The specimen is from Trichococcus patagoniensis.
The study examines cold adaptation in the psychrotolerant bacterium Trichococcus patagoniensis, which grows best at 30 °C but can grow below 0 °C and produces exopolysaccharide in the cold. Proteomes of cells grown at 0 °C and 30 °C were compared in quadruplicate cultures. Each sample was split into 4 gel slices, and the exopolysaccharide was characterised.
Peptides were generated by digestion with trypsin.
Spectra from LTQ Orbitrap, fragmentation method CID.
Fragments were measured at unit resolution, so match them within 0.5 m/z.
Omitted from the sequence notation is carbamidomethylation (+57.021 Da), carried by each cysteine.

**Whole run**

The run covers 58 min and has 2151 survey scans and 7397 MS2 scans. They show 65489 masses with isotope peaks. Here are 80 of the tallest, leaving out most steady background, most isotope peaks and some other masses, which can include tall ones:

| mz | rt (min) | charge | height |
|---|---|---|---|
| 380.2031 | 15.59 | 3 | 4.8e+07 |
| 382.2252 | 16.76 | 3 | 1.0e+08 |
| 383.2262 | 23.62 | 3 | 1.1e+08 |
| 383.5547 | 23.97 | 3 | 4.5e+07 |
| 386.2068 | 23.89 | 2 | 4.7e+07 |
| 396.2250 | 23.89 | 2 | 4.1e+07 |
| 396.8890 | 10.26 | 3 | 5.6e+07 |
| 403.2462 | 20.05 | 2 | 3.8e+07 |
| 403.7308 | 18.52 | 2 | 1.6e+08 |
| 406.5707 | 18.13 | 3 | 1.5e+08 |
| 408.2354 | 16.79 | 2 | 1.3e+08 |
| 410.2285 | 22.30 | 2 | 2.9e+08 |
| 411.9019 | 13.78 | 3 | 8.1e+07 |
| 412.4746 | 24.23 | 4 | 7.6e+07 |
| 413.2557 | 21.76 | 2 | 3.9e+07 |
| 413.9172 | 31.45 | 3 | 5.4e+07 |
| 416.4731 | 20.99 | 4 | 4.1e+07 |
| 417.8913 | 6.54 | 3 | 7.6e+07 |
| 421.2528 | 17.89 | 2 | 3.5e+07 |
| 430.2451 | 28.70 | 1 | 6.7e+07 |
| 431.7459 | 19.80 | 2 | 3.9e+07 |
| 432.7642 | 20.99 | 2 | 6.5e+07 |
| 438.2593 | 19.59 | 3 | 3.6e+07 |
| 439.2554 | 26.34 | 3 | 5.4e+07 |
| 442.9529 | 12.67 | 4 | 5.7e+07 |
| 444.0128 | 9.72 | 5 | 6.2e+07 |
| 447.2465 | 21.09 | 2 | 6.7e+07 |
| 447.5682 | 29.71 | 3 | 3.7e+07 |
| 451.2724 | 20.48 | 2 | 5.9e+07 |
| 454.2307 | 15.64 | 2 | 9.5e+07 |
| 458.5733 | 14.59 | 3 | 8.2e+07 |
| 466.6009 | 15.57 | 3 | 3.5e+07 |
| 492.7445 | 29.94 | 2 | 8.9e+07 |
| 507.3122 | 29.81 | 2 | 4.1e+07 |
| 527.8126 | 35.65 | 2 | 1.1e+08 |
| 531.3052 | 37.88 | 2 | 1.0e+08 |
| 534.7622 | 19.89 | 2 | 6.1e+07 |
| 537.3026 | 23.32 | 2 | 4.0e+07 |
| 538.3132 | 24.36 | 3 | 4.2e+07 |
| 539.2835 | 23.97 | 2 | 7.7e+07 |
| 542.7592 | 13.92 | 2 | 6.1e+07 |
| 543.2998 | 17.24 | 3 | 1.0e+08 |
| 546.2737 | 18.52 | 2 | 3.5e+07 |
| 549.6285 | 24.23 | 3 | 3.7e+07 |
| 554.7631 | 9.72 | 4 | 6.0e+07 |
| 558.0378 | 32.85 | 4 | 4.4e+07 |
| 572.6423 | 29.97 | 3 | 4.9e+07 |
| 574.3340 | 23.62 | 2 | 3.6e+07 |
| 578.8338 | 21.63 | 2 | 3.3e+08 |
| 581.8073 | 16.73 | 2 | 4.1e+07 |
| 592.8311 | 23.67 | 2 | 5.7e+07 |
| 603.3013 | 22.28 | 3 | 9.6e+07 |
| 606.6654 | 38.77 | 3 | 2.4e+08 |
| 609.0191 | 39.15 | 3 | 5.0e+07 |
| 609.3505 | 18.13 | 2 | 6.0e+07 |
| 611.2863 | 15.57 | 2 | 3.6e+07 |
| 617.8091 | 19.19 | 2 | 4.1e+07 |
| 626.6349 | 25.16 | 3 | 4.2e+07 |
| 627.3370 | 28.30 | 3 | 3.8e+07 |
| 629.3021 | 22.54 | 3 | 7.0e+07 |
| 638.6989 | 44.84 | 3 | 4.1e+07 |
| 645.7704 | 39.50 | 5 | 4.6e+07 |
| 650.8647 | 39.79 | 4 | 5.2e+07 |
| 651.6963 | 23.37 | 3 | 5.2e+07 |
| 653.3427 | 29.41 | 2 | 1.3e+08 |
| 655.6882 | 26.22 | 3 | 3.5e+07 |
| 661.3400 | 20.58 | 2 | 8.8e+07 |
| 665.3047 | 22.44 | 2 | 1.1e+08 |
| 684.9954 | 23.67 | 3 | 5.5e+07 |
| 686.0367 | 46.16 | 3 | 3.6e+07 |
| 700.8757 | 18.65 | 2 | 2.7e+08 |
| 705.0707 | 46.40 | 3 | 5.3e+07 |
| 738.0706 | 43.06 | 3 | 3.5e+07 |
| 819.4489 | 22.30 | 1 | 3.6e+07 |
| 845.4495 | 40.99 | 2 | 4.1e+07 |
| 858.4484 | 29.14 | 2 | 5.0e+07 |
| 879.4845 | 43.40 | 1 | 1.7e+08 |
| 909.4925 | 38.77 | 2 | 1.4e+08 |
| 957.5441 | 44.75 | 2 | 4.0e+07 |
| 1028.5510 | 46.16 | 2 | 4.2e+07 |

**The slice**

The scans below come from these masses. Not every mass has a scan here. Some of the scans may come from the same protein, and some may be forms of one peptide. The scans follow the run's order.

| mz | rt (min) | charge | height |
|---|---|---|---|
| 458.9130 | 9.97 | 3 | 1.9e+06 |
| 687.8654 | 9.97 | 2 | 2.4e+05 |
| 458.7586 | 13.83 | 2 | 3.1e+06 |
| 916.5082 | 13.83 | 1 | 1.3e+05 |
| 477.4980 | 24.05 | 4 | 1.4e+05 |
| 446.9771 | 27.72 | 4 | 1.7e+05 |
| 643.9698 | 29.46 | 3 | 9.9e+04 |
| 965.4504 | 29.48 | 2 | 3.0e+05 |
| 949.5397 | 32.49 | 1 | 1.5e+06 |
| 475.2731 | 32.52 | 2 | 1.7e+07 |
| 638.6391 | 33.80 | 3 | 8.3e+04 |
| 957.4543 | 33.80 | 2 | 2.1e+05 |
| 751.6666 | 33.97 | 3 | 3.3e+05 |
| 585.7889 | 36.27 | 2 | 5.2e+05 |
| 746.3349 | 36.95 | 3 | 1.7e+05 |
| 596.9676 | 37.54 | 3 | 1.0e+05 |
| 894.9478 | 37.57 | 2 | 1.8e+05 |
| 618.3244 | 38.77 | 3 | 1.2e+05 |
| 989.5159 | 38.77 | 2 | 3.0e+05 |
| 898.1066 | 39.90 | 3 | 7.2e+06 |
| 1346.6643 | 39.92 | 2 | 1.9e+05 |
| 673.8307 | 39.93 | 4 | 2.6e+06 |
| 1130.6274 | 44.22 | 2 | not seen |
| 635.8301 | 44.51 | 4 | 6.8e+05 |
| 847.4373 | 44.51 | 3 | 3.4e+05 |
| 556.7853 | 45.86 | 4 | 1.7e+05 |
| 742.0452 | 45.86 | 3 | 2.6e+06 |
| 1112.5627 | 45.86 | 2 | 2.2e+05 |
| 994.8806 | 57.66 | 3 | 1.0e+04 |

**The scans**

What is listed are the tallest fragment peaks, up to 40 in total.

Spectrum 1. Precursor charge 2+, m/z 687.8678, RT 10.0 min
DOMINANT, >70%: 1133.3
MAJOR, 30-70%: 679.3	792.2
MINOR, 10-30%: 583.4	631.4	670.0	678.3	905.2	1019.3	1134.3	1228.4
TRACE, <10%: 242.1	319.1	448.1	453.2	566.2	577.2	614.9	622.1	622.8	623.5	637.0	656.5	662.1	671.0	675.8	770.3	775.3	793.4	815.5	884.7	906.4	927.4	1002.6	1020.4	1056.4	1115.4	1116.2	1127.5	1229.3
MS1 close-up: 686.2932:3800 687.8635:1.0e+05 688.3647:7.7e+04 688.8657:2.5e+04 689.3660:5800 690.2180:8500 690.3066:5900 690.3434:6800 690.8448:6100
Putative IDs:
1) IKNNINTEEATK | 99%
Ions assigned: 242.1 b2+, 319.1 y3+, 448.1 y4+, 566.2 b5-NH3+, 577.2 y5+, 583.4 b5+, 631.4 y11++, 678.3 y6+, 770.3 a7+, 775.3 y7-NH3+, 792.2 y7+, 793.4 y7+ iso1, 905.2 y8+, 906.4 y8+ iso1, 927.4 b8+, 1019.3 y9+, 1020.4 y9+ iso1, 1056.4 b9+, 1115.4 y10-H2O+, 1127.5 b10+, 1133.3 y10+, 1134.3 y10+ iso1, 1228.4 b11+, 1229.3 b11+ iso1

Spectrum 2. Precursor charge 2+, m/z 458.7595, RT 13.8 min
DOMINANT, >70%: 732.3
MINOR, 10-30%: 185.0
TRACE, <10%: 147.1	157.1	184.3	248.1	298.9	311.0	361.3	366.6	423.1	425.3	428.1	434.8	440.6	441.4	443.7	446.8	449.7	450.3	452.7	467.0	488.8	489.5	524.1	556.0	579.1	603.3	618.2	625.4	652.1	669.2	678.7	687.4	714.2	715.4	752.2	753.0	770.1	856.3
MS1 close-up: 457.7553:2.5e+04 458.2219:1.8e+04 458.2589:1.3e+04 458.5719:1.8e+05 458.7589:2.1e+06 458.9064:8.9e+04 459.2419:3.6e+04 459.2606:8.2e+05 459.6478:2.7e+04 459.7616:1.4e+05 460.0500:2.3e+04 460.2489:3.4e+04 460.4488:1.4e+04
Putative IDs:
1) AINEQLTK | 99%
Ions assigned: 157.1 a2+, 185.0 b2+, 248.1 y2+, 298.9 b3+, 366.6 y6++, 423.1 y7++, 428.1 b4+, 449.7 parent-H2O++, 556.0 b5+, 618.2 y5+, 652.1 b6-NH3+, 669.2 b6+, 715.4 y6-NH3+, 732.3 y6+, 752.2 b7-H2O+, 770.1 b7+

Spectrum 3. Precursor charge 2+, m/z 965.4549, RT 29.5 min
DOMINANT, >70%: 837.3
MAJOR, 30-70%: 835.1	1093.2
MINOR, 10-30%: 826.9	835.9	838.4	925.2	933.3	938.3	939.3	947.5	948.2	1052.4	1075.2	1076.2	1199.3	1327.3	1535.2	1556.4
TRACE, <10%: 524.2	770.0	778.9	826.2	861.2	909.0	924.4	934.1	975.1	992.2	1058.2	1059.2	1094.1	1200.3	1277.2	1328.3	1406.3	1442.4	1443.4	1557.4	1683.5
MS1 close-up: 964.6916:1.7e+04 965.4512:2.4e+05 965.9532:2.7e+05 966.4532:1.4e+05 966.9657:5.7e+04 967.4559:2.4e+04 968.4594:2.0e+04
Putative IDs:
1) IFLNDQM(ox)NTPSEEFTK | 99%
Ions assigned: 524.2 y4+, 778.9 y13++, 826.2 y14-H2O++, 835.1 y14++, 837.3 y7+, 838.4 y7+ iso1, 861.2 b7-NH3+, 909.0 y15++, 938.3 y8+, 939.3 y8+ iso1, 975.1 b8-NH3+, 992.2 b8+, 1052.4 y9+, 1075.2 b9-H2O+, 1076.2 b9-NH3+, 1093.2 b9+, 1094.1 b9+ iso1, 1199.3 y10+, 1200.3 y10+ iso1, 1277.2 b11+, 1327.3 y11+, 1328.3 y11+ iso1, 1406.3 b12+, 1442.4 y12+, 1443.4 y12+ iso1, 1556.4 y13+, 1557.4 y13+ iso1

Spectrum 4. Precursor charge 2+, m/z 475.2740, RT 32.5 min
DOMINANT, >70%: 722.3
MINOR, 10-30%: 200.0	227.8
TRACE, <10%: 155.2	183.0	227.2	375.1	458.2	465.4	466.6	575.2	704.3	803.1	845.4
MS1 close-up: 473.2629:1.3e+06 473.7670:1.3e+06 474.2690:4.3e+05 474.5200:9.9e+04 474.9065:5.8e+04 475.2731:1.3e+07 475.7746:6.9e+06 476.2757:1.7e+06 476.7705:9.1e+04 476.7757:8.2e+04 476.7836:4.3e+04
Putative IDs:
1) NIFETVVK | 99%
Ions assigned: 200.0 a2+, 375.1 b3+, 575.2 y5+, 722.3 y6+

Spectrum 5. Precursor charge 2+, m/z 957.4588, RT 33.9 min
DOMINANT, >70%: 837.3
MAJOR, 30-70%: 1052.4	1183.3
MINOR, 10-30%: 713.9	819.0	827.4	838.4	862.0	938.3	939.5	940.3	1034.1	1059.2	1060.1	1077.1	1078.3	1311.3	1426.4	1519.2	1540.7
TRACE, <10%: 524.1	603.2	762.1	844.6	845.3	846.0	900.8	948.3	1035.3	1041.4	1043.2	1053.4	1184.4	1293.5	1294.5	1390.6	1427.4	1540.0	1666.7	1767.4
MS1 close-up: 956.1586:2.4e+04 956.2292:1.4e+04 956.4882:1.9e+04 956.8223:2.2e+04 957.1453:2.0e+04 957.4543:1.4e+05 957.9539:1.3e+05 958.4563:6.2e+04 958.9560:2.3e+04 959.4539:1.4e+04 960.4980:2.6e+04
Relative to scan 3, this peptide measures about 15.99 Da lighter. Shared peaks include that scan's y4+, y7+, y8+ and y9+. Shifted by that mass: scan 3's b9+ to 1077.1, b12+ to 1390.6, y10+ to 1183.3, y11+ to 1311.3, y12+ to 1426.4.
Putative IDs:
1) IFLNDQMNTPSEEFTK | 99%
Ions assigned: 524.1 y4+, 603.2 b5+, 713.9 y12++, 827.4 y14++, 837.3 y7+, 838.4 y7+ iso1, 845.3 b7-NH3+, 862.0 b7+, 900.8 y15++, 938.3 y8+, 1052.4 y9+, 1053.4 y9+ iso1, 1059.2 b9-H2O+, 1077.1 b9+, 1078.3 b9+ iso1, 1183.3 y10+, 1184.4 y10+ iso1, 1293.5 y11-H2O+, 1294.5 y11-NH3+, 1311.3 y11+, 1390.6 b12+, 1426.4 y12+, 1427.4 y12+ iso1, 1540.7 y13+, 1666.7 b14+, 1767.4 b15+

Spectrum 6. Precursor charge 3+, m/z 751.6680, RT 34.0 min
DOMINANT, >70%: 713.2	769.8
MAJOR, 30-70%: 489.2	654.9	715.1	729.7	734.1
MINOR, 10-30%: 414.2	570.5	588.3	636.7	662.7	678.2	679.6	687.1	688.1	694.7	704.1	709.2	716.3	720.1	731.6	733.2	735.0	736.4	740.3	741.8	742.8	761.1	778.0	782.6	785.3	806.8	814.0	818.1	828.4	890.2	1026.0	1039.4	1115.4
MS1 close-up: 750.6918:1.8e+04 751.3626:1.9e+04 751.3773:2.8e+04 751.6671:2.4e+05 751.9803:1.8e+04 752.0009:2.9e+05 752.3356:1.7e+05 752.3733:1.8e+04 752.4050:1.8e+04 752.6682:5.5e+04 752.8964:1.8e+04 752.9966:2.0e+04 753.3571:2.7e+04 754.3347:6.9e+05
Putative IDs:
1) HEADM(ox)EGYETFVIPDDVGGR | 90%
Ions assigned: 588.3 y11++, 654.9 b11-H2O++, 713.2 b12++, 715.1 y7+, 716.3 y7+ iso1, 734.1 y13++, 761.1 b13-H2O++, 769.8 b13++, 828.4 y8+

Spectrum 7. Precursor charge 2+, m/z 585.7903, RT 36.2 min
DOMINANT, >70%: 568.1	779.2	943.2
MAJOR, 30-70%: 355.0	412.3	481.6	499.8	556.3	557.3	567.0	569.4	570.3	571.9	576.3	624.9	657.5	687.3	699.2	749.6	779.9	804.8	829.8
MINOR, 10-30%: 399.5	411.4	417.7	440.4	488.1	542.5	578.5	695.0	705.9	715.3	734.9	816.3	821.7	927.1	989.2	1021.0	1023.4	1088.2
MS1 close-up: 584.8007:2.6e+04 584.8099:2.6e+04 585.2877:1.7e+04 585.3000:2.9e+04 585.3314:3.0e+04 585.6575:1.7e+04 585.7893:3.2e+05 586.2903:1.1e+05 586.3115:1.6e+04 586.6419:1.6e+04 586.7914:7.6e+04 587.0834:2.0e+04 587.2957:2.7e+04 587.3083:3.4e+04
Putative IDs:
1) NLIDFEKEY | 90%
Ions assigned: 568.1 y4+, 715.3 y5+, 943.2 y7+, 989.2 b8+

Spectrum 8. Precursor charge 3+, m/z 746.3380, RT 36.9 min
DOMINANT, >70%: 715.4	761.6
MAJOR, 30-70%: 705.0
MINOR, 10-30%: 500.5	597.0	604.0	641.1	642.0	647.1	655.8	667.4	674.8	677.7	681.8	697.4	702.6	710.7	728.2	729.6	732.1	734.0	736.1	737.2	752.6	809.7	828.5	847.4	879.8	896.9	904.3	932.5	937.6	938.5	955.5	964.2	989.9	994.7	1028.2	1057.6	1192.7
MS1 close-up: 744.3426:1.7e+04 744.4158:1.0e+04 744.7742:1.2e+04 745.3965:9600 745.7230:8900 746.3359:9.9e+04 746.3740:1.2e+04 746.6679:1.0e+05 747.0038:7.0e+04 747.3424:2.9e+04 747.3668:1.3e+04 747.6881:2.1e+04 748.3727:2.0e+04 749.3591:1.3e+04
Relative to scan 6, the neutral mass is about 15.99 Da lighter. Recurring here: scan 6's y7+ and y8+. Shifted by that mass, divided by the ion's charge: that scan's b12++ to 705.0, b13++ to 761.6.
Putative IDs:
1) HEADMEGYETFVIPDDVGGR | 60%
Ions assigned: 655.8 b11++, 697.4 y7-H2O+, 705.0 b12++, 715.4 y7+, 761.6 b13++, 828.5 y8+

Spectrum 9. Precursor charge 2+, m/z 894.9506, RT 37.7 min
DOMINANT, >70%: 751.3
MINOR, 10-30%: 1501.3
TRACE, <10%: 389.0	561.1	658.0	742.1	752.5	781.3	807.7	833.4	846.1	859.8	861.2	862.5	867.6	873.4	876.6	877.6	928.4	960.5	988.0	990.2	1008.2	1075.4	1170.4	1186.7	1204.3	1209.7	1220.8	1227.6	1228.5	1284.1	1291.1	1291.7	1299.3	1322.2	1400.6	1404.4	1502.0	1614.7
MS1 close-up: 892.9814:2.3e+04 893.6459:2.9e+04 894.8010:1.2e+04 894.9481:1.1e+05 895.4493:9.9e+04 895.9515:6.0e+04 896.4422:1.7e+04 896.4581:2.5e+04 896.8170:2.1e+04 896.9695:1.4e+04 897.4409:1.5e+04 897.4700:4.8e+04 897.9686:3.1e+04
Putative IDs:
1) SSIPLSEM(ox)FGYATTLR | 99%
Ions assigned: 389.0 y3+, 561.1 y5+, 742.1 y13-H2O++, 751.3 y13++, 781.3 y7+, 807.7 y14++, 861.2 b8+, 928.4 y8+, 990.2 b9-H2O+, 1008.2 b9+, 1075.4 y9+, 1204.3 y10+, 1228.5 b11+, 1299.3 b12+, 1400.6 b13+, 1404.4 y12+, 1501.3 b14+ or y13+

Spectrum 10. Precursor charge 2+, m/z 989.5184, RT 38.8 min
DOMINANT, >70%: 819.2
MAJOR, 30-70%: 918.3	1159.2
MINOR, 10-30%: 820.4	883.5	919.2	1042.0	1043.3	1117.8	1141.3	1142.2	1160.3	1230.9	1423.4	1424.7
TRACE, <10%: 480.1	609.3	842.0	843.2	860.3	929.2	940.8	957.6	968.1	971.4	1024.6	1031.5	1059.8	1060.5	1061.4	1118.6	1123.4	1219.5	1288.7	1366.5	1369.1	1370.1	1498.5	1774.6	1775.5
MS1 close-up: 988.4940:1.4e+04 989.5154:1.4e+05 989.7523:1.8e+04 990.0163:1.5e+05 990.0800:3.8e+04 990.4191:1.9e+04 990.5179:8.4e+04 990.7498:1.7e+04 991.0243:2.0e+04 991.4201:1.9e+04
Putative IDs:
1) VLENVGM(ox)TSIVPIEFEGK | 99%
Ions assigned: 480.1 y4+, 609.3 y5+, 819.2 y7+, 820.4 y7+ iso1, 843.2 b8-NH3+, 860.3 b8+, 883.5 y16++, 918.3 y8+, 919.2 y8+ iso1, 929.2 b9-H2O+, 1031.5 y9+, 1043.3 b10-NH3+, 1060.5 b10+, 1061.4 b10+ iso1, 1141.3 b11-H2O+, 1142.2 b11-H2O+ iso1, 1159.2 b11+, 1160.3 b11+ iso1, 1219.5 y11+, 1366.5 y12+, 1423.4 y13+, 1498.5 b14+, 1774.6 b16+, 1775.5 b16+ iso1

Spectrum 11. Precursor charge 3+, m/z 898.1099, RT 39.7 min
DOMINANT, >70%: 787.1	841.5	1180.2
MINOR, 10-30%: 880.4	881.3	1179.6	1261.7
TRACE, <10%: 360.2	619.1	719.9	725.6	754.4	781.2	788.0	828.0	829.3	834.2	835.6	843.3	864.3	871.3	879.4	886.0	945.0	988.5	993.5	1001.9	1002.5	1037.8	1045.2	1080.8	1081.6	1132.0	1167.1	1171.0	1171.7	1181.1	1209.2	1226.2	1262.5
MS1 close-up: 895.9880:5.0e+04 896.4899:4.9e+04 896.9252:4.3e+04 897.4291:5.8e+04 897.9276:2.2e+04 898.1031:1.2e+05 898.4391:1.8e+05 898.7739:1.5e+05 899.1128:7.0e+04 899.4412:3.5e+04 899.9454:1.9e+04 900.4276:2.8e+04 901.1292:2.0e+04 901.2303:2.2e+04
Putative IDs:
1) GIYPTSANFSTDLHSIGQSIQDGQR | 99%
Ions assigned: 360.2 y3+, 719.9 y13++, 787.1 y22+++, 828.0 y15++, 841.5 y23+++, 881.3 b17++, 945.0 y17++, 988.5 y9+, 1037.8 y19++, 1167.1 b22++, 1180.2 y22++, 1261.7 y23++

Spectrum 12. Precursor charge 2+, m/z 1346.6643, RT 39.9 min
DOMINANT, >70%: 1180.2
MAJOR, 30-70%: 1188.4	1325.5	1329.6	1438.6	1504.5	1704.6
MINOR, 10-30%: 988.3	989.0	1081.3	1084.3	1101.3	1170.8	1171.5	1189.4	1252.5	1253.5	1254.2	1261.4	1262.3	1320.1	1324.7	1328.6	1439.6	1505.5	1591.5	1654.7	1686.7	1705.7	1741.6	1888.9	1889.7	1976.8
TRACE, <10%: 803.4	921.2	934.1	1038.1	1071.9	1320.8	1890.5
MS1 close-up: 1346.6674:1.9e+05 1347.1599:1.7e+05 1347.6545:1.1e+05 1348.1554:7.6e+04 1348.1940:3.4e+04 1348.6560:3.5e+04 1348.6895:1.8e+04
The same neutral mass as scan 11, at another charge and at about the same time. Shared peaks include that scan's y9+, y22++ and y23++.
Putative IDs:
1) GIYPTSANFSTDLHSIGQSIQDGQR | 99%
Ions assigned: 934.1 b9-NH3+, 988.3 y9+, 989.0 b19++, 1071.9 y20-H2O++, 1081.3 y20++, 1084.3 y10-NH3+, 1101.3 y10+, 1180.2 y22++, 1188.4 y11+, 1189.4 y11+ iso1, 1252.5 y23-H2O++, 1261.4 y23++, 1325.5 y12+, 1438.6 y13+, 1439.6 y13+ iso1, 1504.5 b14+, 1505.5 b14+ iso1, 1591.5 b15+, 1654.7 y15+, 1686.7 b16-H2O+, 1704.6 b16+, 1705.7 b16+ iso1, 1741.6 y16+, 1889.7 b18+, 1890.5 b18+ iso1, 1976.8 b19+

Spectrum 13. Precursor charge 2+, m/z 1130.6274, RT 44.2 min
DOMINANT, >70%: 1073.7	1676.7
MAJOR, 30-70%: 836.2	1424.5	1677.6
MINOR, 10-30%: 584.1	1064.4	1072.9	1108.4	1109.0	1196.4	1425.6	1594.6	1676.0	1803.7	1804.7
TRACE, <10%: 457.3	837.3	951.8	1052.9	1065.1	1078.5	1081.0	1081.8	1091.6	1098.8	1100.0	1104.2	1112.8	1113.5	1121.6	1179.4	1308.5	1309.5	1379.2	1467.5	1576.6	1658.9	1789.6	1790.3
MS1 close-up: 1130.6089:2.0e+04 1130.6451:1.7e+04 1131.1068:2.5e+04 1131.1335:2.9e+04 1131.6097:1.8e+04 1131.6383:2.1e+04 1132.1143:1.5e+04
Putative IDs:
1) KTIQIPLSAEDLDGLGYLEGK | 90%
Ions assigned: 584.1 b5+, 836.2 y8+, 837.3 y8+ iso1, 1064.4 y10+, 1121.6 parent-H2O++, 1196.4 b11+, 1308.5 y12+, 1309.5 b12+, 1424.5 b13+, 1425.6 b13+ iso1, 1576.6 b15-H2O+, 1594.6 b15+, 1676.7 y16+, 1677.6 y16+ iso1, 1789.6 y17+

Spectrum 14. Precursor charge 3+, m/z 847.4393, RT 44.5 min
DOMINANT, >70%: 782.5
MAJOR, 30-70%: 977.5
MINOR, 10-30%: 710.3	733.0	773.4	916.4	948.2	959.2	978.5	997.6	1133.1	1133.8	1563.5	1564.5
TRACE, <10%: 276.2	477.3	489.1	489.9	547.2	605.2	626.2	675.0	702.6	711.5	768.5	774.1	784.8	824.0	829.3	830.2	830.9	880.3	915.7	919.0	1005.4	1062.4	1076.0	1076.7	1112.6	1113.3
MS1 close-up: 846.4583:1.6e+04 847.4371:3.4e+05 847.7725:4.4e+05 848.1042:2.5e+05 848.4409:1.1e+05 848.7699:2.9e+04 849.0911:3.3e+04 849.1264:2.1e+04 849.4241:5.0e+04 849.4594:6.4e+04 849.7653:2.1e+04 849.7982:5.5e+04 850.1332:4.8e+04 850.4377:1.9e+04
Putative IDs:
1) STKTLDEALKDFDVPGIYGVDTR | 99%
Ions assigned: 276.2 y2+, 547.2 y5+, 710.3 y6+, 733.0 b13++, 773.4 b14-H2O++, 782.5 b14++, 784.8 y21+++, 829.3 b8-NH3+, 830.9 b15++, 880.3 y8+, 916.4 b17++, 948.2 y17++, 959.2 b9+ or y9-H2O+, 977.5 y9+, 978.5 y9+ iso1, 997.6 b18++, 1005.4 y18++, 1062.4 y19++, 1076.0 b20++, 1076.7 y10+, 1112.6 y20++, 1133.1 b21++, 1563.5 b14+

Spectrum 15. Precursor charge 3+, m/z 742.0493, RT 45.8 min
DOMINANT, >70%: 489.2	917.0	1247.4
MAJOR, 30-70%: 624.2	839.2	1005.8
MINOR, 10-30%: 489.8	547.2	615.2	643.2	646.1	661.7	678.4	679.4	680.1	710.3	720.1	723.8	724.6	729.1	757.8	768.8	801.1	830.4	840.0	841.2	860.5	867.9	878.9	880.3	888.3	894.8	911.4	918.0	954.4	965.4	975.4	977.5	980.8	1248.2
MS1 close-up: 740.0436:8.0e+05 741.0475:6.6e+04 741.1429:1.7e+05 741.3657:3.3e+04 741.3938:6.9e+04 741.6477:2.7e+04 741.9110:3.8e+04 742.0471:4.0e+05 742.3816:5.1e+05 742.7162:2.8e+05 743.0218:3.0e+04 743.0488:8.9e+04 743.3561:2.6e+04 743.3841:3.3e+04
Compared with scan 14, this peptide measures about 316.17 Da lighter. Shared peaks include that scan's y5+, y6+, y8+, y9+ and y18++. Moved by the same mass, divided by the ion's charge: scan 14's b14+ to 1247.4 (b11+ here), b14++ to 624.2 (b11++ here), b18++ to 839.2 (b15++ here).
Putative IDs:
1) TLDEALKDFDVPGIYGVDTR | 90%
Ions assigned: 489.2 y9++, 547.2 y5+, 615.2 b11-H2O++ or a6+, 624.2 b11++, 643.2 b6+, 710.3 y6+, 757.8 b14++, 830.4 b15-H2O++, 839.2 b15++, 867.9 b16++, 880.3 y8+, 917.0 b17++, 977.5 y9+, 1005.8 y18++, 1247.4 b11+, 1248.2 b11+ iso1

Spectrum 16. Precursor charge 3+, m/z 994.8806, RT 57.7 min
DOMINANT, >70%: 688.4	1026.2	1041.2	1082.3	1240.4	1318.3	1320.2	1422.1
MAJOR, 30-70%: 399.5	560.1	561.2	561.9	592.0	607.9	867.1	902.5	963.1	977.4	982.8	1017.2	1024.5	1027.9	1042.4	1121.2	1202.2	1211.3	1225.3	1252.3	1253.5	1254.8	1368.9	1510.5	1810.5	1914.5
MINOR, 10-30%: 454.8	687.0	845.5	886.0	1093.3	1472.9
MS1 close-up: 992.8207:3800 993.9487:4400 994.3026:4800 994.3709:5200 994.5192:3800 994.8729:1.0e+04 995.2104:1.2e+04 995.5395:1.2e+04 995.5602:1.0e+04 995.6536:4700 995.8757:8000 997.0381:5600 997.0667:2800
Putative IDs:
1) FTVLTPVGLLPIAVSGADIDALMQGAADAR | 60%
Ions assigned: 560.1 y6+, 688.4 y7+, 1017.2 b21-H2O++, 1026.2 b21++, 1027.9 y21++, 1082.3 b22++, 1211.3 y25++, 1240.4 b25++, 1318.3 y27++, 1368.9 b28++

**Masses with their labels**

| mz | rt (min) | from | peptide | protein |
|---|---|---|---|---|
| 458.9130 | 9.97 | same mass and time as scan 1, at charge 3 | IKNNINTEEATK | Restriction endonuclease type I HsdR N-terminal domain-containing protein (A0A2T5IMY4) |
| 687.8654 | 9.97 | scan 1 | IKNNINTEEATK | Restriction endonuclease type I HsdR N-terminal domain-containing protein (A0A2T5IMY4) |
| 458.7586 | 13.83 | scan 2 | AINEQLTK | Restriction endonuclease type I HsdR N-terminal domain-containing protein (A0A2T5IMY4) |
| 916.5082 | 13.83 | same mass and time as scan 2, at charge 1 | AINEQLTK | Restriction endonuclease type I HsdR N-terminal domain-containing protein (A0A2T5IMY4) |
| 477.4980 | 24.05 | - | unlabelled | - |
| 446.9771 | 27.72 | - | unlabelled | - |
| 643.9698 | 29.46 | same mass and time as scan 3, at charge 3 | IFLNDQM(ox)NTPSEEFTK | Restriction endonuclease type I HsdR N-terminal domain-containing protein (A0A2T5IMY4) |
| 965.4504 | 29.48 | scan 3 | IFLNDQM(ox)NTPSEEFTK | Restriction endonuclease type I HsdR N-terminal domain-containing protein (A0A2T5IMY4) |
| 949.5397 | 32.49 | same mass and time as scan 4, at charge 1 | NIFETVVK | pgi |
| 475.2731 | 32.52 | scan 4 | NIFETVVK | pgi |
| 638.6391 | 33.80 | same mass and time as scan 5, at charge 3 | IFLNDQMNTPSEEFTK | Restriction endonuclease type I HsdR N-terminal domain-containing protein (A0A2T5IMY4) |
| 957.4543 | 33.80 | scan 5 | IFLNDQMNTPSEEFTK | Restriction endonuclease type I HsdR N-terminal domain-containing protein (A0A2T5IMY4) |
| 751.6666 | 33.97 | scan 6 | HEADM(ox)EGYETFVIPDDVGGR | pgi |
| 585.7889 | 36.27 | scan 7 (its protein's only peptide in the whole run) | NLIDFEKEY | Phosphoglycerate dehydrogenase-like enzyme (A0A2T5IQY6) (rests on one peptide) |
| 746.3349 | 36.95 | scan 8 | HEADMEGYETFVIPDDVGGR (uncertain) | pgi, if the peptide is right |
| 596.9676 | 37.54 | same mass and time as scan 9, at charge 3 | SSIPLSEM(ox)FGYATTLR | fusA |
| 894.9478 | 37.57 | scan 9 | SSIPLSEM(ox)FGYATTLR | fusA |
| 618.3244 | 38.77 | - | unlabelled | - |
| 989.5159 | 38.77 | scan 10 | VLENVGM(ox)TSIVPIEFEGK | Carboxynorspermidine dehydrogenase (A0A2T5IAU4) |
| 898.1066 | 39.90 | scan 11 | GIYPTSANFSTDLHSIGQSIQDGQR | pgi |
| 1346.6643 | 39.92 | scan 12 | GIYPTSANFSTDLHSIGQSIQDGQR | pgi |
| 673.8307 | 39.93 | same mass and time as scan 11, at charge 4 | GIYPTSANFSTDLHSIGQSIQDGQR | pgi |
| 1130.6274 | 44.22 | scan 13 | KTIQIPLSAEDLDGLGYLEGK | pgi |
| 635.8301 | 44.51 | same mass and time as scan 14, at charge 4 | STKTLDEALKDFDVPGIYGVDTR | carA |
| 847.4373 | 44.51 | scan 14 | STKTLDEALKDFDVPGIYGVDTR | carA |
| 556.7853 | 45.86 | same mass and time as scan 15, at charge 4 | TLDEALKDFDVPGIYGVDTR | carA |
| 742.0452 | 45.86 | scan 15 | TLDEALKDFDVPGIYGVDTR | carA |
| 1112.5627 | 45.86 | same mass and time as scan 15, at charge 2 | TLDEALKDFDVPGIYGVDTR | carA |
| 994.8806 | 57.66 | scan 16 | FTVLTPVGLLPIAVSGADIDALMQGAADAR (uncertain) | pgi, if the peptide is right |

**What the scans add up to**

- Scans 1, 2, 3 and 5: 3 peptides of Restriction endonuclease type I HsdR N-terminal domain-containing protein (C8U37_10572, A0A2T5IMY4). These scans cover residues 20-31, 86-93 and 179-194 of its 350 residues.
- Scans 4, 6, 11, 12 and 13: 4 peptides of Glucose-6-phosphate isomerase (pgi, A0A2T5IJ61). These scans cover residues 188-207, 298-330 and 336-356 of its 448 residues. Scans 8 and 16 may belong here too.
- Scans 14 and 15: 2 peptides of Carbamoyl phosphate synthase small chain (carA, A0A2T5IN89). These scans cover residues 94-116 of its 366 residues.